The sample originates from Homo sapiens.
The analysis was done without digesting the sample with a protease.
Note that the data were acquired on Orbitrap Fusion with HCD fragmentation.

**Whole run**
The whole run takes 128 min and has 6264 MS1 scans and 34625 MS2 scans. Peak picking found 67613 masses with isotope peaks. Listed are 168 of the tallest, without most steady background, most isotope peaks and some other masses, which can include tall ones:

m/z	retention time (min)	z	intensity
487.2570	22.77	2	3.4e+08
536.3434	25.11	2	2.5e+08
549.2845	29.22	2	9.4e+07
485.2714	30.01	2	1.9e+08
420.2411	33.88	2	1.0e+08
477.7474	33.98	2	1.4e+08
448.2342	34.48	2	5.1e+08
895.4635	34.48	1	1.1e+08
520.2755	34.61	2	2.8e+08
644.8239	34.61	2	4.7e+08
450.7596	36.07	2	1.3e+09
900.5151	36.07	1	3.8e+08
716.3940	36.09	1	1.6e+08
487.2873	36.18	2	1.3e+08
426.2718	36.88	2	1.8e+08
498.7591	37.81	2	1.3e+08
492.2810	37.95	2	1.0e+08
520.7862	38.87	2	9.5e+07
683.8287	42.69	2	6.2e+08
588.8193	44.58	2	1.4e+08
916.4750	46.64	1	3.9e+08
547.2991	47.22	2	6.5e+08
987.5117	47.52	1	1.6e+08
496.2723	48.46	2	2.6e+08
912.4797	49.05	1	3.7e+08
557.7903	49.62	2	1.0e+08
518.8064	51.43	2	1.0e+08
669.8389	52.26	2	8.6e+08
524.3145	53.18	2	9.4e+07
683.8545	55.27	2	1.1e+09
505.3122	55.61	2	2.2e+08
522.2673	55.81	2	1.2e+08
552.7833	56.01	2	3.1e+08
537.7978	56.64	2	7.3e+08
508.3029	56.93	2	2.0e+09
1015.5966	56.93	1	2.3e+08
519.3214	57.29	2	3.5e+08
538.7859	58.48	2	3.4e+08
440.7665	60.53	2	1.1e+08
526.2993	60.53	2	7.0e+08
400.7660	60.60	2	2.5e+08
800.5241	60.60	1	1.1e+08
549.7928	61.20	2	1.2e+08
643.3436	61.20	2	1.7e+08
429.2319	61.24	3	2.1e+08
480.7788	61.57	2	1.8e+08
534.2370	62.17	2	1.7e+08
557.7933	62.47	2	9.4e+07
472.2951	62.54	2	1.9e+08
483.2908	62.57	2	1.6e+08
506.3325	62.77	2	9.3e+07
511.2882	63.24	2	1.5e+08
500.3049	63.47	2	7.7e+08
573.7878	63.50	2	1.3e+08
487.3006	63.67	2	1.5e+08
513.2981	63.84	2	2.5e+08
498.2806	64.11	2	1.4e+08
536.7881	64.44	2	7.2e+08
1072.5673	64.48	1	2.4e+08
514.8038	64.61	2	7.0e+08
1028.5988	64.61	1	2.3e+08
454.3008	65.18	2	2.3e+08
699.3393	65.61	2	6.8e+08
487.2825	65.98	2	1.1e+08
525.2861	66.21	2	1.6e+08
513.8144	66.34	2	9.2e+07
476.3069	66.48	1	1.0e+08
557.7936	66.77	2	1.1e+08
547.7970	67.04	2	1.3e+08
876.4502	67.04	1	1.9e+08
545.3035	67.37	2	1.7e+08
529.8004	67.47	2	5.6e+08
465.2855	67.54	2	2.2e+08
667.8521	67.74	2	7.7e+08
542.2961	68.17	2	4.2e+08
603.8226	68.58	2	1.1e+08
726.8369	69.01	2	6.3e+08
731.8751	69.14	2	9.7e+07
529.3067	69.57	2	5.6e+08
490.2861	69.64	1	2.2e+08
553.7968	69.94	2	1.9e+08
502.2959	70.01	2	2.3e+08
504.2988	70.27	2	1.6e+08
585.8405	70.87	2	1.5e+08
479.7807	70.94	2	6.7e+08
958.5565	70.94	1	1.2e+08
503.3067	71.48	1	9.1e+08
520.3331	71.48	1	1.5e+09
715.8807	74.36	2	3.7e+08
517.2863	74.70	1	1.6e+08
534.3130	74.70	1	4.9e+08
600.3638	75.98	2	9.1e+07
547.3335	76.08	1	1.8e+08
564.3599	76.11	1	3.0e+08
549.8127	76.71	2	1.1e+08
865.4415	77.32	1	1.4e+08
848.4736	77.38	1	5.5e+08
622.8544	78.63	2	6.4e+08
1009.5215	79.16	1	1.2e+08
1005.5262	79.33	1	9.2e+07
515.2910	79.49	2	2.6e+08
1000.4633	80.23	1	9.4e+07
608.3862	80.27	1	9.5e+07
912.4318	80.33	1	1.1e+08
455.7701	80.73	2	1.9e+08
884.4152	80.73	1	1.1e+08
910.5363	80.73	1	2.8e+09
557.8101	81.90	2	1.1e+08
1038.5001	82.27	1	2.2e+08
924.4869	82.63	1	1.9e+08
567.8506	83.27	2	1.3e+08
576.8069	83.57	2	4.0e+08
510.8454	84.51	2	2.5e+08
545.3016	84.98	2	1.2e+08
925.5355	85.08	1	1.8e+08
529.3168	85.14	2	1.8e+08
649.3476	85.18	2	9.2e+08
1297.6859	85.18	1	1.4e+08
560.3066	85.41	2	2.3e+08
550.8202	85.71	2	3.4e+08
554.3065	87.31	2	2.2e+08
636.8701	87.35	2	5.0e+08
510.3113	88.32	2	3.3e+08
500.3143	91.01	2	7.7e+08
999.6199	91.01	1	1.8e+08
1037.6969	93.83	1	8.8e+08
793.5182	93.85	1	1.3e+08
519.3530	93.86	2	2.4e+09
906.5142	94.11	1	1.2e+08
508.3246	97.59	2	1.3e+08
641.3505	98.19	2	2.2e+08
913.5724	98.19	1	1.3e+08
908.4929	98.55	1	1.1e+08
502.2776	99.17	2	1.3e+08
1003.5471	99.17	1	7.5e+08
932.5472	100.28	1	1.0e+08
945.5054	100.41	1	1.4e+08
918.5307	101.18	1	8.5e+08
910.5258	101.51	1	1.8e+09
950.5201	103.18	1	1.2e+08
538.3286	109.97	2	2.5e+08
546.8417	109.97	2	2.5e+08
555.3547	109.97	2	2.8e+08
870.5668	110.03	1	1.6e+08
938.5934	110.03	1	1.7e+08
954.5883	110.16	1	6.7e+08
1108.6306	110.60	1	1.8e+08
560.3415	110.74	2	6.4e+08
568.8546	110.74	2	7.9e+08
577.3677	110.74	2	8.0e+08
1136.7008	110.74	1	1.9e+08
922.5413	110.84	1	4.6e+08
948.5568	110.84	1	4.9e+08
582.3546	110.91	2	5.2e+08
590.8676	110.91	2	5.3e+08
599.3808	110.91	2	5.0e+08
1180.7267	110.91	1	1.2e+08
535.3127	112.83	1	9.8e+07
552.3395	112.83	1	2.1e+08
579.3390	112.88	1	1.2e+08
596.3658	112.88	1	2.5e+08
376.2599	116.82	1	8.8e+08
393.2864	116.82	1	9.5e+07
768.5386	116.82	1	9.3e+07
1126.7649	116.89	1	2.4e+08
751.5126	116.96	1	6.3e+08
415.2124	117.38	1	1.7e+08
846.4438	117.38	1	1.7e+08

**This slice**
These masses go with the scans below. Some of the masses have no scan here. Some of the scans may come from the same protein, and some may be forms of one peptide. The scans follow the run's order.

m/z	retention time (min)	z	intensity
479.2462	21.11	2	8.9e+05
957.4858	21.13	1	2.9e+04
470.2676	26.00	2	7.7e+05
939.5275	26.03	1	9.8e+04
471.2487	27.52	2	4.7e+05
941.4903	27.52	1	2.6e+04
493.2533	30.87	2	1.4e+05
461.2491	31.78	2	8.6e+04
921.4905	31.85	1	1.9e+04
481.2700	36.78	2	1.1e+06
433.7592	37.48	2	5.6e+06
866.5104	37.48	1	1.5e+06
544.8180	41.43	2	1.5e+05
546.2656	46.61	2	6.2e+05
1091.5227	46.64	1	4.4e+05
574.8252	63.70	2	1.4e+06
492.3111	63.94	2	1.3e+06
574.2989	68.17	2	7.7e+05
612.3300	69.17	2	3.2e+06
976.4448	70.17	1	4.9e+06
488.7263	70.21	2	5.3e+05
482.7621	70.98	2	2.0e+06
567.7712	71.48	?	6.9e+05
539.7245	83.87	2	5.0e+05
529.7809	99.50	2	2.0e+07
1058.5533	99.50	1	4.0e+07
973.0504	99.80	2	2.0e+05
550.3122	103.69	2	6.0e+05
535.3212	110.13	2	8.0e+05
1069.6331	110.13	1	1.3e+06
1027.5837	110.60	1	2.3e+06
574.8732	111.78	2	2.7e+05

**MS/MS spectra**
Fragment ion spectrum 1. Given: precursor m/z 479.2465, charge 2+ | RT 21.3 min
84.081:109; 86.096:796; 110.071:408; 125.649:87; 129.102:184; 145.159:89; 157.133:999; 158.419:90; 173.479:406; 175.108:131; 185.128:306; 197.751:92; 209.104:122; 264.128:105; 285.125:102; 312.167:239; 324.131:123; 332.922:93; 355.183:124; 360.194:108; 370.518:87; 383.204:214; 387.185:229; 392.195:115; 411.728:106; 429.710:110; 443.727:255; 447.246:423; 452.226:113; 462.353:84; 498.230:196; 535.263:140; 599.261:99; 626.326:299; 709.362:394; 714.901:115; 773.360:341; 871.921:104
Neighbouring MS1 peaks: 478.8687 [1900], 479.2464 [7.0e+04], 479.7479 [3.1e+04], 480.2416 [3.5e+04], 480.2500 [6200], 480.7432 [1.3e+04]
Top candidate: ALM[Oxidation]KDAHGV (99%)
From: Intraflagellar transport protein 22 homolog (IFT22, Q9H7X7)
Assignments:
84.081:109 (immonium K-NH3); 86.096:796 (immonium L/I); 110.071:408 (immonium H); 125.649:87 (?); 129.102:184 (?); 145.159:89 (?); 157.133:999 (a2); 158.419:90 (?); 173.479:406 (?); 175.108:131 (y2); 185.128:306 (b2); 197.751:92 (?); 209.104:122 (AH internal); 264.128:105 (?); 285.125:102 (?); 312.167:239 (y3); 324.131:123 (DAH internal); 332.922:93 (?); 355.183:124 (y7-CH4SO²⁺); 360.194:108 (?); 370.518:87 (?); 383.204:214 (y4); 387.185:229 (y7²⁺); 392.195:115 (b7²⁺); 411.728:106 (y8-CH4SO²⁺); 429.710:110 (?); 443.727:255 (y8²⁺); 447.246:423 (parent-CH4SO²⁺); 452.226:113 (KDAH internal); 462.353:84 (?); 498.230:196 (y5); 535.263:140 (?); 599.261:99 (?); 626.326:299 (y6); 709.362:394 (y7-CH4SO); 714.901:115 (?); 773.360:341 (y7); 871.921:104 (?)

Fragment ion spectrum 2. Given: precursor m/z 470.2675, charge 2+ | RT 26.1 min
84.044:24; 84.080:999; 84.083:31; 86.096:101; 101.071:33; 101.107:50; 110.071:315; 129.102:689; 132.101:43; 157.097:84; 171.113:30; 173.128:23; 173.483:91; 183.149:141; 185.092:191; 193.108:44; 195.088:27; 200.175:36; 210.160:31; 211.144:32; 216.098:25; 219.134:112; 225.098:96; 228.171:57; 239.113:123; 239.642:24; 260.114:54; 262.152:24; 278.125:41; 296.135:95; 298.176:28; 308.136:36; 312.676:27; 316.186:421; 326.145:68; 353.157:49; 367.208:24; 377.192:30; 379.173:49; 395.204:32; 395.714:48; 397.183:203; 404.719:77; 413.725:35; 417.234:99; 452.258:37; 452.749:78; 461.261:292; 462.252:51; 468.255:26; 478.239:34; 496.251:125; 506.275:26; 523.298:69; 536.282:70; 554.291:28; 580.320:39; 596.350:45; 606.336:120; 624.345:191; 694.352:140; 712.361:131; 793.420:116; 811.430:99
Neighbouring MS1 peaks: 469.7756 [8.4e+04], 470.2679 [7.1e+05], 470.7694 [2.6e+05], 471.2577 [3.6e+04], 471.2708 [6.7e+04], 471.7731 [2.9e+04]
Top candidate: KVASHTPSL (99%)
From: BH3-interacting domain death agonist (BID, P55957)
Assignments:
84.044:24 (?); 84.080:999 (immonium K-NH3); 84.083:31 (?); 86.096:101 (immonium L/I); 101.071:33 (?); 101.107:50 (a1); 110.071:315 (immonium H); 129.102:689 (?); 132.101:43 (y1); 157.097:84 (PS-CO internal); 171.113:30 (VA internal); 173.128:23 (?); 173.483:91 (?); 183.149:141 (?); 185.092:191 (PS internal); 193.108:44 (?); 195.088:27 (?); 200.175:36 (a2); 210.160:31 (b2-H2O); 211.144:32 (b2-NH3); 216.098:25 (?); 219.134:112 (y2); 225.098:96 (SH internal); 228.171:57 (b2); 239.113:123 (HT internal); 239.642:24 (?); 260.114:54 (?); 262.152:24 (b5²⁺); 278.125:41 (ASH-H2O internal); 296.135:95 (ASH internal); 298.176:28 (y3-H2O); 308.136:36 (SHT-H2O internal); 312.676:27 (b6²⁺); 316.186:421 (y3); 326.145:68 (SHT internal); 353.157:49 (?); 367.208:24 (?); 377.192:30 (?); 379.173:49 (?); 395.204:32 (VASH internal); 395.714:48 (b8-H2O²⁺); 397.183:203 (ASHT internal); 404.719:77 (b8²⁺); 413.725:35 (?); 417.234:99 (y4); 452.258:37 (?); 452.749:78 (?); 461.261:292 (parent-H2O²⁺); 462.252:51 (?); 468.255:26 (?); 478.239:34 (?); 496.251:125 (?); 506.275:26 (b5-NH3); 523.298:69 (b5); 536.282:70 (y5-H2O); 554.291:28 (y5); 580.320:39 (?); 596.350:45 (a6); 606.336:120 (b6-H2O); 624.345:191 (b6); 694.352:140 (y7-H2O); 712.361:131 (y7); 793.420:116 (y8-H2O); 811.430:99 (y8)

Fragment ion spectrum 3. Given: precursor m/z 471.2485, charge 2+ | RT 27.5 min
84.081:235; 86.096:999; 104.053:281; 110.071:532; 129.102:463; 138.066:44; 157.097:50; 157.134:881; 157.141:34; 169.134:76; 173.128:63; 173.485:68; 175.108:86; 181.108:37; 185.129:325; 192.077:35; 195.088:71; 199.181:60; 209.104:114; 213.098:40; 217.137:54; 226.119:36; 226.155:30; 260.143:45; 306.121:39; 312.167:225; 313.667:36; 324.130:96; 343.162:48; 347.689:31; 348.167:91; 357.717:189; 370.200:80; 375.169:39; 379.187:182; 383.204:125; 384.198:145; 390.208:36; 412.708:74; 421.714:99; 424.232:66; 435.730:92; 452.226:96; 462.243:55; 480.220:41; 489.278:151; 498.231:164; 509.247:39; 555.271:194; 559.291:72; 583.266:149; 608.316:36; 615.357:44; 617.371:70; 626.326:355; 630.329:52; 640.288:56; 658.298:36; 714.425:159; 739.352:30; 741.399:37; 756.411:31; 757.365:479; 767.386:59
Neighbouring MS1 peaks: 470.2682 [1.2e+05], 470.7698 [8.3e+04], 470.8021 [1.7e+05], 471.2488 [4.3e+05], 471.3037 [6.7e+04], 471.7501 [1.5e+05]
Relative to scan 1, the neutral mass is about 16.00 Da lighter. Recurring here: scan 1's b2, y2, y3, y4, y5 and y6. Moved by the same mass, divided by the ion's charge: scan 1's b7²⁺ to 384.198, y7 to 757.365, y7²⁺ to 379.187, y8²⁺ to 435.730.
Top candidate: ALMKDAHGV (99%)
From: Intraflagellar transport protein 22 homolog (IFT22, Q9H7X7)
Assignments:
84.081:235 (immonium K-NH3); 86.096:999 (immonium L/I); 104.053:281 (immonium M); 110.071:532 (immonium H); 129.102:463 (?); 138.066:44 (?); 157.097:50 (y2-H2O); 157.134:881 (a2); 157.141:34 (?); 169.134:76 (?); 173.128:63 (?); 173.485:68 (?); 175.108:86 (y2); 181.108:37 (AH-CO internal); 185.129:325 (b2); 192.077:35 (?); 195.088:71 (HG internal); 199.181:60 (?); 209.104:114 (AH internal); 213.098:40 (?); 217.137:54 (?); 226.119:36 (?); 226.155:30 (?); 260.143:45 (MK internal); 306.121:39 (?); 312.167:225 (y3); 313.667:36 (y6²⁺); 324.130:96 (DAH internal); 343.162:48 (?); 347.689:31 (?); 348.167:91 (?); 357.717:189 (?); 370.200:80 (?); 375.169:39 (MKD internal); 379.187:182 (y7²⁺); 383.204:125 (y4); 384.198:145 (b7²⁺); 390.208:36 (?); 412.708:74 (b8²⁺); 421.714:99 (?); 424.232:66 (?); 435.730:92 (y8²⁺); 452.226:96 (KDAH internal); 462.243:55 (parent-H2O²⁺); 480.220:41 (y5-H2O); 489.278:151 (?); 498.231:164 (y5); 509.247:39 (?); 555.271:194 (?); 559.291:72 (b5); 583.266:149 (?); 608.316:36 (y6-H2O); 615.357:44 (?); 617.371:70 (?); 626.326:355 (y6); 630.329:52 (b6); 640.288:56 (?); 658.298:36 (?); 714.425:159 (?); 739.352:30 (y7-H2O); 741.399:37 (?); 756.411:31 (?); 757.365:479 (y7); 767.386:59 (b7)

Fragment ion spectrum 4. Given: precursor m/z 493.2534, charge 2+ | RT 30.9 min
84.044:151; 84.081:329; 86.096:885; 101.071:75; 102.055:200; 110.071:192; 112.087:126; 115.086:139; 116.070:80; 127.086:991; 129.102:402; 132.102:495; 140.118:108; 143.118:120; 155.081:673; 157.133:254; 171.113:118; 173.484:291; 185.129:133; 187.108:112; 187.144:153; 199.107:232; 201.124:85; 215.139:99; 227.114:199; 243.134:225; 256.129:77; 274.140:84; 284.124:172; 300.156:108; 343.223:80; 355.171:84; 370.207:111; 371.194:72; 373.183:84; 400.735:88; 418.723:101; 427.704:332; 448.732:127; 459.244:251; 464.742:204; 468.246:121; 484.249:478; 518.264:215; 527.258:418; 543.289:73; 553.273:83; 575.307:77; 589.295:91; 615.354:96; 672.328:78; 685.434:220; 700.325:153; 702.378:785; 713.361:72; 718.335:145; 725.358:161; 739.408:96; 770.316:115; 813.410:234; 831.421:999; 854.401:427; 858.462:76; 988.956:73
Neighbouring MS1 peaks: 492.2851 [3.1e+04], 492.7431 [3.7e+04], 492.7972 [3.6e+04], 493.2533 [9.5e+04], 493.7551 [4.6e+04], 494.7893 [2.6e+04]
Top candidate: GPESRPTEL (99%)
From: Calcineurin-binding protein cabin-1 (CABIN1, Q9Y6J0)
Assignments:
84.044:151 (immonium E-H2O); 84.081:329 (?); 86.096:885 (immonium L/I); 101.071:75 (?); 102.055:200 (immonium E); 110.071:192 (?); 112.087:126 (immonium R-NH3); 115.086:139 (?); 116.070:80 (?); 127.086:991 (a2); 129.102:402 (?); 132.102:495 (y1); 140.118:108 (?); 143.118:120 (?); 155.081:673 (b2); 157.133:254 (?); 171.113:118 (PT-CO internal); 173.484:291 (?); 185.129:133 (?); 187.108:112 (?); 187.144:153 (?); 199.107:232 (PT internal); 201.124:85 (?); 215.139:99 (?); 227.114:199 (?); 243.134:225 (y2-H2O); 256.129:77 (a3); 274.140:84 (?); 284.124:172 (b3); 300.156:108 (?); 343.223:80 (?); 355.171:84 (ESR-H2O internal); 370.207:111 (?); 371.194:72 (?); 373.183:84 (ESR internal); 400.735:88 (?); 418.723:101 (?); 427.704:332 (b8²⁺); 448.732:127 (?); 459.244:251 (y4); 464.742:204 (y8²⁺); 468.246:121 (?); 484.249:478 (parent-H2O²⁺); 518.264:215 (?); 527.258:418 (b5); 543.289:73 (?); 553.273:83 (?); 575.307:77 (?); 589.295:91 (?); 615.354:96 (?); 672.328:78 (?); 685.434:220 (?); 700.325:153 (?); 702.378:785 (y6); 713.361:72 (?); 718.335:145 (?); 725.358:161 (b7); 739.408:96 (?); 770.316:115 (?); 813.410:234 (y7-H2O); 831.421:999 (y7); 854.401:427 (b8); 858.462:76 (?); 988.956:73 (?)

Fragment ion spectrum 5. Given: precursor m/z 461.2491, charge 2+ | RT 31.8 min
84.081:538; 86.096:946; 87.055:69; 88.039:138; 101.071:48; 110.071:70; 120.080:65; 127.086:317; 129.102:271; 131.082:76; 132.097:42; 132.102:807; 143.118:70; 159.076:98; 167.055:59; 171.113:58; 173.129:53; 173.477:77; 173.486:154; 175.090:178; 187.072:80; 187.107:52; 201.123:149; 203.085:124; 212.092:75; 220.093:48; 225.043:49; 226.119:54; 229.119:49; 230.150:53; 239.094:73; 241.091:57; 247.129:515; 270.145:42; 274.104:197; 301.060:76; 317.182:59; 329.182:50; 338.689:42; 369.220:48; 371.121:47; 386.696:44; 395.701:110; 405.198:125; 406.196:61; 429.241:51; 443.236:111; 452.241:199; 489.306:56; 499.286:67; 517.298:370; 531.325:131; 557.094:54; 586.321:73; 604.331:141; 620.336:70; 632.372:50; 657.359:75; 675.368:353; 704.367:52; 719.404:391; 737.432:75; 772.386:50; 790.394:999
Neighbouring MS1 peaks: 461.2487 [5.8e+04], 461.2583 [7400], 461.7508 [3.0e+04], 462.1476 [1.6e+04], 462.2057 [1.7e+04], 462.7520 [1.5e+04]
Top candidate: KTSTVSADL (99%)
From: Calcineurin-binding protein cabin-1 (CABIN1, Q9Y6J0)
Assignments:
84.081:538 (immonium K-NH3); 86.096:946 (immonium L/I); 87.055:69 (?); 88.039:138 (immonium D); 101.071:48 (?); 110.071:70 (?); 120.080:65 (?); 127.086:317 (?); 129.102:271 (?); 131.082:76 (SA-CO internal); 132.097:42 (?); 132.102:807 (y1); 143.118:70 (?); 159.076:98 (SA internal); 167.055:59 (?); 171.113:58 (?); 173.129:53 (TV-CO internal); 173.477:77 (?); 173.486:154 (?); 175.090:178 (?); 187.072:80 (AD internal); 187.107:52 (VS internal); 201.123:149 (TV internal); 203.085:124 (?); 212.092:75 (?); 220.093:48 (?); 225.043:49 (?); 226.119:54 (?); 229.119:49 (y2-H2O); 230.150:53 (b2); 239.094:73 (?); 241.091:57 (?); 247.129:515 (y2); 270.145:42 (?); 274.104:197 (SAD internal); 301.060:76 (?); 317.182:59 (b3); 329.182:50 (b7-H2O²⁺); 338.689:42 (?); 369.220:48 (?); 371.121:47 (?); 386.696:44 (b8-H2O²⁺); 395.701:110 (b8²⁺); 405.198:125 (y4); 406.196:61 (?); 429.241:51 (?); 443.236:111 (?); 452.241:199 (parent-H2O²⁺); 489.306:56 (a5); 499.286:67 (b5-H2O); 517.298:370 (b5); 531.325:131 (?); 557.094:54 (?); 586.321:73 (b6-H2O); 604.331:141 (b6); 620.336:70 (?); 632.372:50 (?); 657.359:75 (b7-H2O); 675.368:353 (b7); 704.367:52 (?); 719.404:391 (?); 737.432:75 (?); 772.386:50 (b8-H2O); 790.394:999 (b8)

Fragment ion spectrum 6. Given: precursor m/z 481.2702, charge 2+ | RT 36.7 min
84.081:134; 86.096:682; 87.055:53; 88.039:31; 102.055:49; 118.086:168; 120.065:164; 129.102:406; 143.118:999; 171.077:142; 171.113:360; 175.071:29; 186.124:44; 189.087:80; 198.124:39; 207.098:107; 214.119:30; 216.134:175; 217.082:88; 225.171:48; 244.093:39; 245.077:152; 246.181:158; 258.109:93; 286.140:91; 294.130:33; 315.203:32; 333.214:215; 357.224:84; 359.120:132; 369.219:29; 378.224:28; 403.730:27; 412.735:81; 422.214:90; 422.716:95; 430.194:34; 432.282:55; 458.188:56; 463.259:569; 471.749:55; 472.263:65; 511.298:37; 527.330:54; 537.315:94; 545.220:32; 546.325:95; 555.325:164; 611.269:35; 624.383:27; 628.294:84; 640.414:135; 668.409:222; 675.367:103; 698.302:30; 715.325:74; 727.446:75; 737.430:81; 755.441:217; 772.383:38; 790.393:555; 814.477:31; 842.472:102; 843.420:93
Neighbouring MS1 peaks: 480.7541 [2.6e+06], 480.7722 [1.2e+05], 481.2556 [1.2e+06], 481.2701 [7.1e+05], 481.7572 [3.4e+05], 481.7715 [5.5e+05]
Top candidate: RLSPTLSST (90%)
From: Microcephalin (MCPH1, Q8NEM0)
Assignments:
84.081:134 (?); 86.096:682 (immonium L/I); 87.055:53 (?); 88.039:31 (?); 102.055:49 (y1-H2O); 118.086:168 (?); 120.065:164 (y1); 129.102:406 (?); 143.118:999 (?); 171.077:142 (?); 171.113:360 (?); 175.071:29 (?); 186.124:44 (?); 189.087:80 (y2-H2O); 198.124:39 (?); 207.098:107 (y2); 214.119:30 (?); 216.134:175 (?); 217.082:88 (?); 225.171:48 (?); 244.093:39 (?); 245.077:152 (?); 246.181:158 (?); 258.109:93 (?); 286.140:91 (SPT internal); 294.130:33 (y3); 315.203:32 (?); 333.214:215 (?); 357.224:84 (b3); 359.120:132 (?); 369.219:29 (b7-H2O²⁺); 378.224:28 (b7²⁺); 403.730:27 (?); 412.735:81 (b8-H2O²⁺); 422.214:90 (?); 422.716:95 (?); 430.194:34 (?); 432.282:55 (?); 458.188:56 (?); 463.259:569 (?); 471.749:55 (?); 472.263:65 (parent-H2O²⁺); 511.298:37 (?); 527.330:54 (a5); 537.315:94 (b5-H2O); 545.220:32 (?); 546.325:95 (?); 555.325:164 (b5); 611.269:35 (?); 624.383:27 (?); 628.294:84 (?); 640.414:135 (a6); 668.409:222 (b6); 675.367:103 (?); 698.302:30 (?); 715.325:74 (?); 727.446:75 (a7); 737.430:81 (b7-H2O); 755.441:217 (b7); 772.383:38 (?); 790.393:555 (?); 814.477:31 (a8); 842.472:102 (b8); 843.420:93 (?)

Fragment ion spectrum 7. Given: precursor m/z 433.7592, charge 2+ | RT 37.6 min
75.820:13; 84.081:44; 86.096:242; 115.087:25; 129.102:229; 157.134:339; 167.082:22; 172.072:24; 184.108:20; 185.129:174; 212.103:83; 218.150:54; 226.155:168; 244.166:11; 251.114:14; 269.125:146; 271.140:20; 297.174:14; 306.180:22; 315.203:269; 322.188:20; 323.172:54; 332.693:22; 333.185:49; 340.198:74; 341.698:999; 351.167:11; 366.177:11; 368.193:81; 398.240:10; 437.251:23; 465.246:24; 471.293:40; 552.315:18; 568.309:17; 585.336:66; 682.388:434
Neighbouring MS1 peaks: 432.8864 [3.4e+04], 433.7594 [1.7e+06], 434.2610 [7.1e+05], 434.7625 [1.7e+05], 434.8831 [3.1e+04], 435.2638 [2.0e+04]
Top candidate: ALPNGVPKA (99%)
From: (E3-independent) E2 ubiquitin-conjugating enzyme (UBE2O, Q9C0C9)
Assignments:
75.820:13 (?); 84.081:44 (immonium K-NH3); 86.096:242 (immonium L/I); 115.087:25 (?); 129.102:229 (?); 157.134:339 (a2); 167.082:22 (?); 172.072:24 (NG internal); 184.108:20 (PN-CO internal); 185.129:174 (b2); 212.103:83 (PN internal); 218.150:54 (y2); 226.155:168 (PK internal); 244.166:11 (?); 251.114:14 (?); 269.125:146 (PNG internal); 271.140:20 (NGV internal); 297.174:14 (?); 306.180:22 (?); 315.203:269 (y3); 322.188:20 (?); 323.172:54 (?); 332.693:22 (?); 333.185:49 (y7-NH3²⁺); 340.198:74 (?); 341.698:999 (y7²⁺); 351.167:11 (?); 366.177:11 (?); 368.193:81 (PNGV internal); 398.240:10 (y8²⁺); 437.251:23 (?); 465.246:24 (PNGVP internal); 471.293:40 (y5); 552.315:18 (b6); 568.309:17 (y6-NH3); 585.336:66 (y6); 682.388:434 (y7)

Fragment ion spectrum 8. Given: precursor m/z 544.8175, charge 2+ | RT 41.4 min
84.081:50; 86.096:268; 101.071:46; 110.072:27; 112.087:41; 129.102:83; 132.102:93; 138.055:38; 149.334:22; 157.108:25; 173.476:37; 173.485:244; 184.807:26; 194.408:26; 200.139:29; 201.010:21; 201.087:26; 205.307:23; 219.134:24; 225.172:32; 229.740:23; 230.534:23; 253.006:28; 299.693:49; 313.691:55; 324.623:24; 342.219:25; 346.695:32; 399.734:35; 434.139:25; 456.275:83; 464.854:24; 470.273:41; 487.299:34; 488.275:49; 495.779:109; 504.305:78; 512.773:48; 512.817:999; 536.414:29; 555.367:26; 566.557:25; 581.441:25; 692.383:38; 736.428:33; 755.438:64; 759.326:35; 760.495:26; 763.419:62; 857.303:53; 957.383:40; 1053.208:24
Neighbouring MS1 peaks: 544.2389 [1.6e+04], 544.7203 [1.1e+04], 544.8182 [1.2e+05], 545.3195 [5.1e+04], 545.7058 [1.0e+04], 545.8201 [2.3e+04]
Top candidate: unassigned

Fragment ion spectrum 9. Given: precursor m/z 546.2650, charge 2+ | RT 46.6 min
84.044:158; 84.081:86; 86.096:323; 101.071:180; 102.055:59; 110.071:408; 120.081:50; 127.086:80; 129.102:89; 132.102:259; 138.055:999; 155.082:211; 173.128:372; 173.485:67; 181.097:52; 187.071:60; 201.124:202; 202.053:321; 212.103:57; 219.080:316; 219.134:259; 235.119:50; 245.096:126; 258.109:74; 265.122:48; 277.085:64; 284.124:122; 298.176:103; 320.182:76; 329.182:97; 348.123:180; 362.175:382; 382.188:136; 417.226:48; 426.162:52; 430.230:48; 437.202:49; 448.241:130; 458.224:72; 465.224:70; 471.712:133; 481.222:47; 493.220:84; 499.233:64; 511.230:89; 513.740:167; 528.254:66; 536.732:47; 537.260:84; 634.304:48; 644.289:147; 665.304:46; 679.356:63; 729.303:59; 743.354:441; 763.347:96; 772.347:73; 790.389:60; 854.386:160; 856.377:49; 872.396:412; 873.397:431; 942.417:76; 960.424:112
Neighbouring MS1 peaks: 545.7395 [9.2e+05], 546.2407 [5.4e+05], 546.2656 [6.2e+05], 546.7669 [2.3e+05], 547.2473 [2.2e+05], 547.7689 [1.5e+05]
Top candidate: SLQEGEQTSL (99%)
From: E3 ubiquitin-protein ligase Praja-2 (PJA2, O43164)
Assignments:
84.044:158 (immonium E-H2O); 84.081:86 (?); 86.096:323 (immonium L/I); 101.071:180 (immonium Q); 102.055:59 (immonium E); 110.071:408 (?); 120.081:50 (?); 127.086:80 (?); 129.102:89 (?); 132.102:259 (y1); 138.055:999 (?); 155.082:211 (?); 173.128:372 (a2); 173.485:67 (?); 181.097:52 (?); 187.071:60 (?); 201.124:202 (b2); 202.053:321 (?); 212.103:57 (?); 219.080:316 (?); 219.134:259 (y2); 235.119:50 (?); 245.096:126 (?); 258.109:74 (?); 265.122:48 (?); 277.085:64 (?); 284.124:122 (?); 298.176:103 (?); 320.182:76 (y3); 329.182:97 (b3); 348.123:180 (?); 362.175:382 (?); 382.188:136 (?); 417.226:48 (?); 426.162:52 (?); 430.230:48 (y4-H2O); 437.202:49 (?); 448.241:130 (y4); 458.224:72 (b4); 465.224:70 (?); 471.712:133 (?); 481.222:47 (?); 493.220:84 (?); 499.233:64 (?); 511.230:89 (?); 513.740:167 (?); 528.254:66 (?); 536.732:47 (?); 537.260:84 (parent-H2O²⁺); 634.304:48 (y6); 644.289:147 (b6); 665.304:46 (?); 679.356:63 (?); 729.303:59 (?); 743.354:441 (?); 763.347:96 (y7); 772.347:73 (b7); 790.389:60 (?); 854.386:160 (?); 856.377:49 (?); 872.396:412 (?); 873.397:431 (b8); 942.417:76 (b9-H2O); 960.424:112 (b9)

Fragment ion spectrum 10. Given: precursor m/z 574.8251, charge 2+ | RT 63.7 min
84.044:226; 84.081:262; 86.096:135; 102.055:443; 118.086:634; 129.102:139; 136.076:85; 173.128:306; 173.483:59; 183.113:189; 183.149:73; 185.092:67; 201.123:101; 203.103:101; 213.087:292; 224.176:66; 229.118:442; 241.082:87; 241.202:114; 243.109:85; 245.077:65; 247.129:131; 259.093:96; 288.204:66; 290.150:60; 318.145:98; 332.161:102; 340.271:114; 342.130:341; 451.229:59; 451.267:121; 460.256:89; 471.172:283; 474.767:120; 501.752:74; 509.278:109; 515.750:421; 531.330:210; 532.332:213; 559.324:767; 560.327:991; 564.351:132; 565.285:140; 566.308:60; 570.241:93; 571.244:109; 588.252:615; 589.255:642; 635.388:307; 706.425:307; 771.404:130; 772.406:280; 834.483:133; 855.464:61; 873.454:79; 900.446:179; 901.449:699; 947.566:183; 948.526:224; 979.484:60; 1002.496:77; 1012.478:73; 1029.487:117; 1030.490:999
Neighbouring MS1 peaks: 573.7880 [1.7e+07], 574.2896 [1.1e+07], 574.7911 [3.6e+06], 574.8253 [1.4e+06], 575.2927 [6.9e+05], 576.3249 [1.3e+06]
Top candidate: SLNQAALYRL (99%)
From: Peroxisomal multifunctional enzyme type 2 (HSD17B4, P51659)
Assignments:
84.044:226 (immonium Q-NH3); 84.081:262 (?); 86.096:135 (immonium L/I); 102.055:443 (?); 118.086:634 (?); 129.102:139 (?); 136.076:85 (immonium Y); 173.128:306 (a2); 173.483:59 (?); 183.113:189 (b2-H2O); 183.149:73 (?); 185.092:67 (?); 201.123:101 (b2); 203.103:101 (?); 213.087:292 (?); 224.176:66 (?); 229.118:442 (?); 241.082:87 (?); 241.202:114 (?); 243.109:85 (?); 245.077:65 (?); 247.129:131 (?); 259.093:96 (?); 288.204:66 (y2); 290.150:60 (?); 318.145:98 (?); 332.161:102 (?); 340.271:114 (?); 342.130:341 (?); 451.229:59 (?); 451.267:121 (y3); 460.256:89 (?); 471.172:283 (?); 474.767:120 (y8²⁺); 501.752:74 (?); 509.278:109 (b9²⁺); 515.750:421 (?); 531.330:210 (?); 532.332:213 (?); 559.324:767 (?); 560.327:991 (?); 564.351:132 (y4); 565.285:140 (?); 566.308:60 (parent-NH3²⁺); 570.241:93 (?); 571.244:109 (?); 588.252:615 (?); 589.255:642 (?); 635.388:307 (y5); 706.425:307 (y6); 771.404:130 (?); 772.406:280 (?); 834.483:133 (y7); 855.464:61 (?); 873.454:79 (?); 900.446:179 (?); 901.449:699 (?); 947.566:183 (?); 948.526:224 (y8); 979.484:60 (?); 1002.496:77 (?); 1012.478:73 (?); 1029.487:117 (?); 1030.490:999 (?)

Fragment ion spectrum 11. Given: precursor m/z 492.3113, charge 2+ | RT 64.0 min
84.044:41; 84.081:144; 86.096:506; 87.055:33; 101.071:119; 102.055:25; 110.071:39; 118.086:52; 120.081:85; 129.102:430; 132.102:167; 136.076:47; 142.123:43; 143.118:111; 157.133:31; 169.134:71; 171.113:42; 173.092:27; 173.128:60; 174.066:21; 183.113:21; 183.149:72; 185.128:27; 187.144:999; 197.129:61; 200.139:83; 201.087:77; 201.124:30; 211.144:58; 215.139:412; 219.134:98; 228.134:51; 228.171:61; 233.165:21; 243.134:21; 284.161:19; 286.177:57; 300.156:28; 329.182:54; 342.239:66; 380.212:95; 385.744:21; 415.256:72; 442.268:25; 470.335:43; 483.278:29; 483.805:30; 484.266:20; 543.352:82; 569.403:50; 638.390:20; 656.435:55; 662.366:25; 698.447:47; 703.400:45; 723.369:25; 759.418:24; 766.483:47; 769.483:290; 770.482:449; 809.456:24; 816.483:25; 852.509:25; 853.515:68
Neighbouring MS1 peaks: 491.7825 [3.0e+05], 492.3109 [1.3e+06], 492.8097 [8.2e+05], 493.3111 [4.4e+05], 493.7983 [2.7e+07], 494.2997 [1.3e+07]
Top candidate: TLAEVKPIL (99%)
From: Cytoplasmic tRNA 2-thiolation protein 2 (CTU2, Q2VPK5)
Assignments:
84.044:41 (immonium E-H2O); 84.081:144 (immonium K-NH3); 86.096:506 (immonium L/I); 87.055:33 (?); 101.071:119 (?); 102.055:25 (immonium E); 110.071:39 (?); 118.086:52 (?); 120.081:85 (?); 129.102:430 (?); 132.102:167 (y1); 136.076:47 (?); 142.123:43 (?); 143.118:111 (?); 157.133:31 (LA-CO internal); 169.134:71 (?); 171.113:42 (?); 173.092:27 (AE-CO internal); 173.128:60 (?); 174.066:21 (?); 183.113:21 (?); 183.149:72 (PI-CO internal); 185.128:27 (LA internal); 187.144:999 (a2); 197.129:61 (b2-H2O); 200.139:83 (?); 201.087:77 (AE internal); 201.124:30 (?); 211.144:58 (PI internal); 215.139:412 (b2); 219.134:98 (?); 228.134:51 (?); 228.171:61 (VK internal); 233.165:21 (?); 243.134:21 (?); 284.161:19 (?); 286.177:57 (b3); 300.156:28 (AEV internal); 329.182:54 (?); 342.239:66 (y3); 380.212:95 (?); 385.744:21 (?); 415.256:72 (?); 442.268:25 (?); 470.335:43 (y4); 483.278:29 (?); 483.805:30 (?); 484.266:20 (?); 543.352:82 (?); 569.403:50 (y5); 638.390:20 (?); 656.435:55 (?); 662.366:25 (?); 698.447:47 (y6); 703.400:45 (?); 723.369:25 (?); 759.418:24 (?); 766.483:47 (?); 769.483:290 (y7); 770.482:449 (?); 809.456:24 (?); 816.483:25 (?); 852.509:25 (?); 853.515:68 (?)
Probable second peptide in the scan: TLNIKPVSL (2+), giving 219.134 is y2, 329.182 is b3, 415.256 is y4, 442.268 is b4, 543.352 is y5, 656.435 is y6, 766.483 is b7, 770.482 is y7, 853.515 is b8

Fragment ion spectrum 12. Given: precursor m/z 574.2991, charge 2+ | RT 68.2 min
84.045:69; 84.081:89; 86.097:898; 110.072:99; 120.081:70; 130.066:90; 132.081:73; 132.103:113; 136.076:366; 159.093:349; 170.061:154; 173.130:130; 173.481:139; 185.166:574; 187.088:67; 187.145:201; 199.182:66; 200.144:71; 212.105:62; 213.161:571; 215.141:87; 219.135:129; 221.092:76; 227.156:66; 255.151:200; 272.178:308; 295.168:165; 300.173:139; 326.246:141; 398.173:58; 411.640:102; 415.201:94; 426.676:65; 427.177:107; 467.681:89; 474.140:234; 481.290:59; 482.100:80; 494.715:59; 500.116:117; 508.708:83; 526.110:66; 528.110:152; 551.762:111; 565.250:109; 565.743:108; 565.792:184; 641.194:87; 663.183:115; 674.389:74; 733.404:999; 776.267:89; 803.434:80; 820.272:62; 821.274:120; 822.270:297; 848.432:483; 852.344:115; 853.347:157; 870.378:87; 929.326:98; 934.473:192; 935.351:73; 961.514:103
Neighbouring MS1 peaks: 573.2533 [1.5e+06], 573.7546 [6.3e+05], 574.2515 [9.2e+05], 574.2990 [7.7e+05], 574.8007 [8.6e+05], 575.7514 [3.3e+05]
Top candidate: WLDPNLRYA (90%)
From: Phosphatidylserine synthase 1 (PTDSS1, P48651)
Assignments:
84.045:69 (?); 84.081:89 (?); 86.097:898 (immonium L/I); 110.072:99 (?); 120.081:70 (?); 130.066:90 (?); 132.081:73 (?); 132.103:113 (?); 136.076:366 (immonium Y); 159.093:349 (immonium W); 170.061:154 (?); 173.130:130 (?); 173.481:139 (?); 185.166:574 (?); 187.088:67 (?); 187.145:201 (?); 199.182:66 (?); 200.144:71 (?); 212.105:62 (?); 213.161:571 (?); 215.141:87 (?); 219.135:129 (?); 221.092:76 (?); 227.156:66 (?); 255.151:200 (?); 272.178:308 (a2); 295.168:165 (?); 300.173:139 (b2); 326.246:141 (?); 398.173:58 (?); 411.640:102 (?); 415.201:94 (b3); 426.676:65 (?); 427.177:107 (?); 467.681:89 (?); 474.140:234 (?); 481.290:59 (PNLR internal); 482.100:80 (?); 494.715:59 (?); 500.116:117 (?); 508.708:83 (?); 526.110:66 (?); 528.110:152 (?); 551.762:111 (?); 565.250:109 (?); 565.743:108 (?); 565.792:184 (parent-NH3²⁺); 641.194:87 (?); 663.183:115 (?); 674.389:74 (?); 733.404:999 (y6); 776.267:89 (?); 803.434:80 (?); 820.272:62 (?); 821.274:120 (?); 822.270:297 (?); 848.432:483 (y7); 852.344:115 (?); 853.347:157 (?); 870.378:87 (?); 929.326:98 (?); 934.473:192 (?); 935.351:73 (?); 961.514:103 (y8)

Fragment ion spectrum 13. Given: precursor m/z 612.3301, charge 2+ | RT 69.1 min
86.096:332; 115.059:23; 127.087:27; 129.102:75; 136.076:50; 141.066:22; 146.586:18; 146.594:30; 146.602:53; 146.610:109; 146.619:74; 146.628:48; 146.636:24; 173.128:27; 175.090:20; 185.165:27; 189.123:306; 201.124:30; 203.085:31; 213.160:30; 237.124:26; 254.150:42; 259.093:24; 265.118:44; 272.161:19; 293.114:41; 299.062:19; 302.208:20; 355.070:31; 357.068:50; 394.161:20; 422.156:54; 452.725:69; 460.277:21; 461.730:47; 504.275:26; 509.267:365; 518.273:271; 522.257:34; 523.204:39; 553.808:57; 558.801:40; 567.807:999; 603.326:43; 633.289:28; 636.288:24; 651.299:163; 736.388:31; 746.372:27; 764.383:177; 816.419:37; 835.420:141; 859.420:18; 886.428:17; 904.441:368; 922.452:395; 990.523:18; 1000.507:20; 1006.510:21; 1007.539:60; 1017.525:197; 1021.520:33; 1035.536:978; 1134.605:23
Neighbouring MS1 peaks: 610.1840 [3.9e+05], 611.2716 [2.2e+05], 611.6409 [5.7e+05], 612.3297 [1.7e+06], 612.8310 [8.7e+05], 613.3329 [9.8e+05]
Top candidate: KTYEEIASLVA (99%)
From: Sorting nexin-9 (SNX9, Q9Y5X1)
Assignments:
86.096:332 (immonium L/I); 115.059:23 (?); 127.087:27 (?); 129.102:75 (?); 136.076:50 (immonium Y); 141.066:22 (?); 146.586:18 (?); 146.594:30 (?); 146.602:53 (?); 146.610:109 (?); 146.619:74 (?); 146.628:48 (?); 146.636:24 (?); 173.128:27 (SL-CO internal); 175.090:20 (?); 185.165:27 (LV-CO internal); 189.123:306 (y2); 201.124:30 (SL internal); 203.085:31 (?); 213.160:30 (LV internal); 237.124:26 (TY-CO internal); 254.150:42 (IAS-H2O internal); 259.093:24 (EE internal); 265.118:44 (TY internal); 272.161:19 (IAS internal); 293.114:41 (YE internal); 299.062:19 (?); 302.208:20 (y3); 355.070:31 (?); 357.068:50 (?); 394.161:20 (TYE internal); 422.156:54 (YEE internal); 452.725:69 (b8-H2O²⁺); 460.277:21 (y5); 461.730:47 (b8²⁺); 504.275:26 (?); 509.267:365 (b9-H2O²⁺); 518.273:271 (b9²⁺); 522.257:34 (b4); 523.204:39 (TYEE internal); 553.808:57 (?); 558.801:40 (b10-H2O²⁺); 567.807:999 (b10²⁺); 603.326:43 (parent-H2O²⁺); 633.289:28 (b5-H2O); 636.288:24 (?); 651.299:163 (b5); 736.388:31 (a6); 746.372:27 (b6-H2O); 764.383:177 (b6); 816.419:37 (?); 835.420:141 (b7); 859.420:18 (?); 886.428:17 (?); 904.441:368 (b8-H2O); 922.452:395 (b8); 990.523:18 (?); 1000.507:20 (?); 1006.510:21 (?); 1007.539:60 (a9); 1017.525:197 (b9-H2O); 1021.520:33 (?); 1035.536:978 (b9); 1134.605:23 (b10)

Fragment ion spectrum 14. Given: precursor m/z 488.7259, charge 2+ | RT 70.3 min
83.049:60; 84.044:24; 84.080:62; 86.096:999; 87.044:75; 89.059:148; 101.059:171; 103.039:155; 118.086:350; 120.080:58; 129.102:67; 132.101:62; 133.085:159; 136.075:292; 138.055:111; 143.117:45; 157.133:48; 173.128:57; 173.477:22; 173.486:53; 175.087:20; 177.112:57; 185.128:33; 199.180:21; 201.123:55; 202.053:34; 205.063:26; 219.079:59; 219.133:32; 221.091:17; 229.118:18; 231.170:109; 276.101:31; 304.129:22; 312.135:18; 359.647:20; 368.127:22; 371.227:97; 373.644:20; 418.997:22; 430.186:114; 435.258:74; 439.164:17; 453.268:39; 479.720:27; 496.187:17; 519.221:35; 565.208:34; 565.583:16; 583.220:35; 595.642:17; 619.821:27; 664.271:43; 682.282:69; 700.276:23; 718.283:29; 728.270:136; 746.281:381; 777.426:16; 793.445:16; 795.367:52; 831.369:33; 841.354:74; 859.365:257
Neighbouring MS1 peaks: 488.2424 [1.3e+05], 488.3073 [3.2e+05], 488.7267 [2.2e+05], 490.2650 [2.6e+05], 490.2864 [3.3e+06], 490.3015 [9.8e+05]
Top candidate: AM[Oxidation]GYGSYLV (99%)
From: Translocator protein (TSPO, P30536)
Assignments:
83.049:60 (?); 84.044:24 (?); 84.080:62 (?); 86.096:999 (immonium L/I); 87.044:75 (?); 89.059:148 (?); 101.059:171 (?); 103.039:155 (?); 118.086:350 (y1); 120.080:58 (?); 129.102:67 (?); 132.101:62 (?); 133.085:159 (?); 136.075:292 (immonium Y); 138.055:111 (?); 143.117:45 (?); 157.133:48 (?); 173.128:57 (?); 173.477:22 (?); 173.486:53 (?); 175.087:20 (?); 177.112:57 (?); 185.128:33 (?); 199.180:21 (?); 201.123:55 (?); 202.053:34 (?); 205.063:26 (M[Oxidation]G internal); 219.079:59 (b2); 219.133:32 (?); 221.091:17 (GY internal); 229.118:18 (?); 231.170:109 (y2); 276.101:31 (b3); 304.129:22 (?); 312.135:18 (?); 359.647:20 (?); 368.127:22 (M[Oxidation]GY internal); 371.227:97 (?); 373.644:20 (?); 418.997:22 (?); 430.186:114 (?); 435.258:74 (?); 439.164:17 (b4); 453.268:39 (?); 479.720:27 (parent-H2O²⁺); 496.187:17 (b5); 519.221:35 (b6-CH4SO); 565.208:34 (b6-H2O); 565.583:16 (?); 583.220:35 (b6); 595.642:17 (?); 619.821:27 (?); 664.271:43 (?); 682.282:69 (b7-CH4SO); 700.276:23 (?); 718.283:29 (a7); 728.270:136 (b7-H2O); 746.281:381 (b7); 777.426:16 (?); 793.445:16 (?); 795.367:52 (b8-CH4SO); 831.369:33 (a8); 841.354:74 (b8-H2O); 859.365:257 (b8)

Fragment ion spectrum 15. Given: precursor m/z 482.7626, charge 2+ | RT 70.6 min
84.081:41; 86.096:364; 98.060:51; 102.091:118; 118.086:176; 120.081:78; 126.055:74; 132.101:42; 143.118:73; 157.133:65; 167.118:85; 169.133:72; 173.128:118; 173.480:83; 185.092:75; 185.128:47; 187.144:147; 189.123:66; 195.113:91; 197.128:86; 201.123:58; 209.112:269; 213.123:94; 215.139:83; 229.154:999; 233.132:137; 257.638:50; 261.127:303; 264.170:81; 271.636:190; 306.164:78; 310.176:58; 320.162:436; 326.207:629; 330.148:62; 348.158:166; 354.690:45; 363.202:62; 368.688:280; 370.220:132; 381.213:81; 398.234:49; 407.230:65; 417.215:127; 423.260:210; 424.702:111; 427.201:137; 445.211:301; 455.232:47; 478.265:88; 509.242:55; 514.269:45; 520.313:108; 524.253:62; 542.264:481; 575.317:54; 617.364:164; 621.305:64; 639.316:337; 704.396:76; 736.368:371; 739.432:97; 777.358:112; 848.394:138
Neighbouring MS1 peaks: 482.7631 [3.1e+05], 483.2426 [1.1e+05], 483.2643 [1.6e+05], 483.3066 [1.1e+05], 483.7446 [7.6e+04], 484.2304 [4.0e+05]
Top candidate: no confident match

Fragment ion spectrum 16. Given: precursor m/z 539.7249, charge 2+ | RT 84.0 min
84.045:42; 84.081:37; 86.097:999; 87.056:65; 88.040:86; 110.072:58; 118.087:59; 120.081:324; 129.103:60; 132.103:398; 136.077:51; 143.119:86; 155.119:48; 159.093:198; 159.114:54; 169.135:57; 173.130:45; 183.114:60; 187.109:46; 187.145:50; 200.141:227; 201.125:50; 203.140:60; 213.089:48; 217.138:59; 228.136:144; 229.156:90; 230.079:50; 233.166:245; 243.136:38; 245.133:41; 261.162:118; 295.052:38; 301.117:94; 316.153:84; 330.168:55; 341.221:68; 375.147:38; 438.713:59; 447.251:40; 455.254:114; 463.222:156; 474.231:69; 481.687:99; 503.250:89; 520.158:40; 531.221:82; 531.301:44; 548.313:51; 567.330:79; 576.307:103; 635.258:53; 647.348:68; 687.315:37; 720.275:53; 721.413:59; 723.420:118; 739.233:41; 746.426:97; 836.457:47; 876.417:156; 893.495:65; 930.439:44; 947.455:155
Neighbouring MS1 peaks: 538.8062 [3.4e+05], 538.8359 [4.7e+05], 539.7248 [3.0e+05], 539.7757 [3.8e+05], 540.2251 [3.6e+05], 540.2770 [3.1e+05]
Top candidate: unknown

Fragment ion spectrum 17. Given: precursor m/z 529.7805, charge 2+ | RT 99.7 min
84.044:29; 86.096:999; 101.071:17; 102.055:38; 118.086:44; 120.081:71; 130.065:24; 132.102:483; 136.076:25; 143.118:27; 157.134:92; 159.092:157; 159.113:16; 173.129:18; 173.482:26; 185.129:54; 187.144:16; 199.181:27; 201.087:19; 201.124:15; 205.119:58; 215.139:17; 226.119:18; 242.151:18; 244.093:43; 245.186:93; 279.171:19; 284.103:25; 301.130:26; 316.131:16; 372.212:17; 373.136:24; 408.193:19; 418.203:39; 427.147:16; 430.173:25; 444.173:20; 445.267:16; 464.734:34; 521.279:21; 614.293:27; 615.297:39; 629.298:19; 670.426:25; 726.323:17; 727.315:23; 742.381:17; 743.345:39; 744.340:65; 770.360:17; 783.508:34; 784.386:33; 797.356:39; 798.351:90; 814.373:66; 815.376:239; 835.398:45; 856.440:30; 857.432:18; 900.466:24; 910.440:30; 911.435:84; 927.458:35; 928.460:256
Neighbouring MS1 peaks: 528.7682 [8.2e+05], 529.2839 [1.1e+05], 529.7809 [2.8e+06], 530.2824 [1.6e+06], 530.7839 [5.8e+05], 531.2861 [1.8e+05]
Top candidate: ALWNEEALL (99%)
From: Delta(14)-sterol reductase LBR (LBR, Q14739)
Assignments:
84.044:29 (immonium E-H2O); 86.096:999 (immonium L/I); 101.071:17 (?); 102.055:38 (immonium E); 118.086:44 (?); 120.081:71 (?); 130.065:24 (?); 132.102:483 (y1); 136.076:25 (?); 143.118:27 (?); 157.134:92 (a2); 159.092:157 (immonium W); 159.113:16 (?); 173.129:18 (?); 173.482:26 (?); 185.129:54 (b2); 187.144:16 (?); 199.181:27 (?); 201.087:19 (EA internal); 201.124:15 (?); 205.119:58 (?); 215.139:17 (?); 226.119:18 (?); 242.151:18 (?); 244.093:43 (NE internal); 245.186:93 (y2); 279.171:19 (?); 284.103:25 (?); 301.130:26 (WN internal); 316.131:16 (?); 372.212:17 (?); 373.136:24 (NEE internal); 408.193:19 (?); 418.203:39 (?); 427.147:16 (?); 430.173:25 (WNE internal); 444.173:20 (NEEA internal); 445.267:16 (y4); 464.734:34 (?); 521.279:21 (?); 614.293:27 (b5); 615.297:39 (?); 629.298:19 (?); 670.426:25 (?); 726.323:17 (?); 727.315:23 (?); 742.381:17 (?); 743.345:39 (?); 744.340:65 (?); 770.360:17 (?); 783.508:34 (?); 784.386:33 (?); 797.356:39 (?); 798.351:90 (?); 814.373:66 (b7); 815.376:239 (?); 835.398:45 (?); 856.440:30 (?); 857.432:18 (?); 900.466:24 (?); 910.440:30 (?); 911.435:84 (?); 927.458:35 (b8); 928.460:256 (?)

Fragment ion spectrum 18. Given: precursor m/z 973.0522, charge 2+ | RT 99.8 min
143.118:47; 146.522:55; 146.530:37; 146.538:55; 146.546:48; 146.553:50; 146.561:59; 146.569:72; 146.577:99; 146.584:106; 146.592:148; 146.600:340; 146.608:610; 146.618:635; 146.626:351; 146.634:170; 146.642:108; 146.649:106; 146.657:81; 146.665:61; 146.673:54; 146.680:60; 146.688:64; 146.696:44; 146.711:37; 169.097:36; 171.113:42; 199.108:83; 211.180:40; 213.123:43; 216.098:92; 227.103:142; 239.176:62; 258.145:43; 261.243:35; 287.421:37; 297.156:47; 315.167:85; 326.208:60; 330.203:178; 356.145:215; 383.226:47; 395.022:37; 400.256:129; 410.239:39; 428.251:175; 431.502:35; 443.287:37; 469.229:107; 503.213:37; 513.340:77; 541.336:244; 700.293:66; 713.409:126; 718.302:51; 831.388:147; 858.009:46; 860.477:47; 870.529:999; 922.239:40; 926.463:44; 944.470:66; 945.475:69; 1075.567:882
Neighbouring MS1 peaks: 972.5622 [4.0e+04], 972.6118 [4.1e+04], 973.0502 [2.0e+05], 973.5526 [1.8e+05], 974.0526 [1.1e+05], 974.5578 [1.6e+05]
Top candidate: no peptide assigned

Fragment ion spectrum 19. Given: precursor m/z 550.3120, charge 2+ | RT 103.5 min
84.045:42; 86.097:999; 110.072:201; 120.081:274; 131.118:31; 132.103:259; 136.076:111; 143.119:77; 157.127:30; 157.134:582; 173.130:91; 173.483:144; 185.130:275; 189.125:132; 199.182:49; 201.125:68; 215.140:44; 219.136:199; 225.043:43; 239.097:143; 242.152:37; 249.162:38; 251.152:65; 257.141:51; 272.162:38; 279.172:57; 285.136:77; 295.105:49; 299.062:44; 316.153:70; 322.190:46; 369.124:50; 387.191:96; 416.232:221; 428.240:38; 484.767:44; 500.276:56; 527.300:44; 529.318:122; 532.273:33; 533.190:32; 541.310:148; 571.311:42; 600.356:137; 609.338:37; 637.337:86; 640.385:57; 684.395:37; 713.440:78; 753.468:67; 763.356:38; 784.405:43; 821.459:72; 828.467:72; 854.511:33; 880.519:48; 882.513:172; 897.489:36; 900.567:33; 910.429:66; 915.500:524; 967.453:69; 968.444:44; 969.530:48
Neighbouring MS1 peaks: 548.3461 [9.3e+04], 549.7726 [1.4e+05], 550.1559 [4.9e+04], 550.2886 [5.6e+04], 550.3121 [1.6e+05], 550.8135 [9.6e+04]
Top candidate: ALSDLALHFL (99%)
From: T-complex protein 1 subunit delta (CCT4, P50991)
Assignments:
84.045:42 (?); 86.097:999 (immonium L/I); 110.072:201 (immonium H); 120.081:274 (immonium F); 131.118:31 (?); 132.103:259 (y1); 136.076:111 (?); 143.119:77 (?); 157.127:30 (?); 157.134:582 (a2); 173.130:91 (LS-CO internal); 173.483:144 (?); 185.130:275 (b2); 189.125:132 (?); 199.182:49 (?); 201.125:68 (LS internal); 215.140:44 (?); 219.136:199 (?); 225.043:43 (?); 239.097:143 (?); 242.152:37 (?); 249.162:38 (?); 251.152:65 (LH internal); 257.141:51 (HF-CO internal); 272.162:38 (b3); 279.172:57 (y2); 285.136:77 (HF internal); 295.105:49 (?); 299.062:44 (?); 316.153:70 (LSD internal); 322.190:46 (ALH internal); 369.124:50 (?); 387.191:96 (b4); 416.232:221 (y3); 428.240:38 (?); 484.767:44 (b9²⁺); 500.276:56 (b5); 527.300:44 (?); 529.318:122 (y4); 532.273:33 (?); 533.190:32 (?); 541.310:148 (parent-H2O²⁺); 571.311:42 (b6); 600.356:137 (y5); 609.338:37 (?); 637.337:86 (?); 640.385:57 (?); 684.395:37 (b7); 713.440:78 (y6); 753.468:67 (?); 763.356:38 (?); 784.405:43 (?); 821.459:72 (b8); 828.467:72 (y7); 854.511:33 (?); 880.519:48 (?); 882.513:172 (?); 897.489:36 (y8-H2O); 900.567:33 (?); 910.429:66 (?); 915.500:524 (y8); 967.453:69 (?); 968.444:44 (?); 969.530:48 (?)

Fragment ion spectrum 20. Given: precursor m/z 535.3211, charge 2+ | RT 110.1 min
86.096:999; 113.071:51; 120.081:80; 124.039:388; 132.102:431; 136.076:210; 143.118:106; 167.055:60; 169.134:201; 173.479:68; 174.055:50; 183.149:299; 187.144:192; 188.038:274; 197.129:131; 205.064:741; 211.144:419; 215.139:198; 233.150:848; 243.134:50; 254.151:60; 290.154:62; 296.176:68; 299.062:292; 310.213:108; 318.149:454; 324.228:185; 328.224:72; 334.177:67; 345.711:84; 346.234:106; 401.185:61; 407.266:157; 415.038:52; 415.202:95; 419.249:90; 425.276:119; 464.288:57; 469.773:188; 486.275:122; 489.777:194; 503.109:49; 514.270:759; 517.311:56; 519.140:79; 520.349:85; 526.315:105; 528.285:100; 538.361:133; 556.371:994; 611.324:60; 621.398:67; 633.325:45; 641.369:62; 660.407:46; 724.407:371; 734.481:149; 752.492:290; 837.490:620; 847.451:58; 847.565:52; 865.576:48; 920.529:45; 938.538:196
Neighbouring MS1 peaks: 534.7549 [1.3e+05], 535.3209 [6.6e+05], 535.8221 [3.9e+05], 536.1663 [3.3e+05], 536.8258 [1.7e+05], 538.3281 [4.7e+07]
Top candidate: GM[Oxidation]LPVPLLTI (99%)
From: Very-long-chain 3-oxoacyl-CoA reductase (HSD17B12, Q53GQ0)
Assignments:
86.096:999 (immonium L/I); 113.071:51 (?); 120.081:80 (?); 124.039:388 (?); 132.102:431 (y1); 136.076:210 (?); 143.118:106 (?); 167.055:60 (?); 169.134:201 (PV-CO internal); 173.479:68 (?); 174.055:50 (?); 183.149:299 (LP-CO internal); 187.144:192 (?); 188.038:274 (?); 197.129:131 (PV internal); 205.064:741 (b2); 211.144:419 (LP internal); 215.139:198 (y2-H2O); 233.150:848 (y2); 243.134:50 (?); 254.151:60 (b3-CH4SO); 290.154:62 (a3); 296.176:68 (?); 299.062:292 (?); 310.213:108 (LPV internal); 318.149:454 (b3); 324.228:185 (PLL internal); 328.224:72 (y3-H2O); 334.177:67 (?); 345.711:84 (?); 346.234:106 (y3); 401.185:61 (?); 407.266:157 (LPVP internal); 415.038:52 (?); 415.202:95 (b4); 419.249:90 (?); 425.276:119 (PLLT internal); 464.288:57 (?); 469.773:188 (?); 486.275:122 (a5); 489.777:194 (?); 503.109:49 (?); 514.270:759 (b5); 517.311:56 (?); 519.140:79 (?); 520.349:85 (PVPLL internal); 526.315:105 (parent-H2O²⁺); 528.285:100 (?); 538.361:133 (y5-H2O); 556.371:994 (y5); 611.324:60 (b6); 621.398:67 (PVPLLT internal); 633.325:45 (?); 641.369:62 (?); 660.407:46 (b7-CH4SO); 724.407:371 (b7); 734.481:149 (y7-H2O); 752.492:290 (y7); 837.490:620 (b8); 847.451:58 (?); 847.565:52 (y8-H2O); 865.576:48 (y8); 920.529:45 (b9-H2O); 938.538:196 (b9)

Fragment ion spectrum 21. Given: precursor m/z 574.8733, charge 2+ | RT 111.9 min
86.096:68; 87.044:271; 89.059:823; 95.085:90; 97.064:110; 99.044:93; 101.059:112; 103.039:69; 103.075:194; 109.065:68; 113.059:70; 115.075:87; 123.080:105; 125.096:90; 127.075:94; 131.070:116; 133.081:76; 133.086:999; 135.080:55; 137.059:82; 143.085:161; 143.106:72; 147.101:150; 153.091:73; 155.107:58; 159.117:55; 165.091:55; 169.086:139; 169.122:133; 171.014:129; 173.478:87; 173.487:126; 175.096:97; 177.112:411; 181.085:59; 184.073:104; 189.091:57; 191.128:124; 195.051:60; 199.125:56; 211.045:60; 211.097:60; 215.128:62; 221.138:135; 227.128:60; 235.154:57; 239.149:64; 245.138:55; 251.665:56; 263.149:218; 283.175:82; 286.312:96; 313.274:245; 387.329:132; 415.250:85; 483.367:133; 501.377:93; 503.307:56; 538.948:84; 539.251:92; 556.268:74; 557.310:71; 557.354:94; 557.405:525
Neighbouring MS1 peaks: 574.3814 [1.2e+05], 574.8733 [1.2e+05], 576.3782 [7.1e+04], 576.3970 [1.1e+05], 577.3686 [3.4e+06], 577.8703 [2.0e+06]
Top candidate: unassigned

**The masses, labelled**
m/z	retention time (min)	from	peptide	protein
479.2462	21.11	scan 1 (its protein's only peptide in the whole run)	ALM[Oxidation]KDAHGV	IFT22 (rests on one peptide)
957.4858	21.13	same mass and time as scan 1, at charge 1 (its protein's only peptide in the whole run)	ALM[Oxidation]KDAHGV	IFT22 (rests on one peptide)
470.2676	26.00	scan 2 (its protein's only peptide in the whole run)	KVASHTPSL	BID (rests on one peptide)
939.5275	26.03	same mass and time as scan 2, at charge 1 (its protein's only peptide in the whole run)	KVASHTPSL	BID (rests on one peptide)
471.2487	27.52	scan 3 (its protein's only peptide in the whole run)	ALMKDAHGV	IFT22 (rests on one peptide)
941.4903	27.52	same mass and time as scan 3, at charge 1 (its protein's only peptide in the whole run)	ALMKDAHGV	IFT22 (rests on one peptide)
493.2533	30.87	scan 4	GPESRPTEL	CABIN1
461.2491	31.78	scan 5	KTSTVSADL	CABIN1
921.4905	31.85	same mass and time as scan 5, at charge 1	KTSTVSADL	CABIN1
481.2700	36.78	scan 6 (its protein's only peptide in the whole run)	RLSPTLSST	MCPH1 (rests on one peptide)
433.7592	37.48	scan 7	ALPNGVPKA	UBE2O
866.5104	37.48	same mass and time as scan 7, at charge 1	ALPNGVPKA	UBE2O
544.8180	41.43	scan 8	unknown	-
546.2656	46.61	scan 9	SLQEGEQTSL	PJA2
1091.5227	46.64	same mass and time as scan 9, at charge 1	SLQEGEQTSL	PJA2
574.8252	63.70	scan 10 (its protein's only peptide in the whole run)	SLNQAALYRL	HSD17B4 (rests on one peptide)
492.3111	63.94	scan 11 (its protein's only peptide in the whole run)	TLAEVKPIL	CTU2 (rests on one peptide)
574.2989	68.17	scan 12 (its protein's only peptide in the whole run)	WLDPNLRYA	PTDSS1 (rests on one peptide)
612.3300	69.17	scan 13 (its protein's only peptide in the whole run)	KTYEEIASLVA	SNX9 (rests on one peptide)
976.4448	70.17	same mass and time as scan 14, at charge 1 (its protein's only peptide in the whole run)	AM[Oxidation]GYGSYLV	TSPO (rests on one peptide)
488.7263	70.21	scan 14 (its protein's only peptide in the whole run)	AM[Oxidation]GYGSYLV	TSPO (rests on one peptide)
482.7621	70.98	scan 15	unknown	-
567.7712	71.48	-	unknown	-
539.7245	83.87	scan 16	unknown	-
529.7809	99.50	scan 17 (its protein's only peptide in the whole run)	ALWNEEALL	LBR (rests on one peptide)
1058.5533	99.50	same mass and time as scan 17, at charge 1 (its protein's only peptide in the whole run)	ALWNEEALL	LBR (rests on one peptide)
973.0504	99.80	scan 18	unknown	-
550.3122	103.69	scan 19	ALSDLALHFL	CCT4
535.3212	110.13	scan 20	GM[Oxidation]LPVPLLTI	HSD17B12
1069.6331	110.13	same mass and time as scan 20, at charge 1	GM[Oxidation]LPVPLLTI	HSD17B12
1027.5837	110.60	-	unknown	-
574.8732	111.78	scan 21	unknown	-

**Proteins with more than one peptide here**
- Scans 4 and 5: 2 peptides of Calcineurin-binding protein cabin-1 (CABIN1, Q9Y6J0). These scans cover residues 997-1005 and 1789-1797 of its 2220 residues.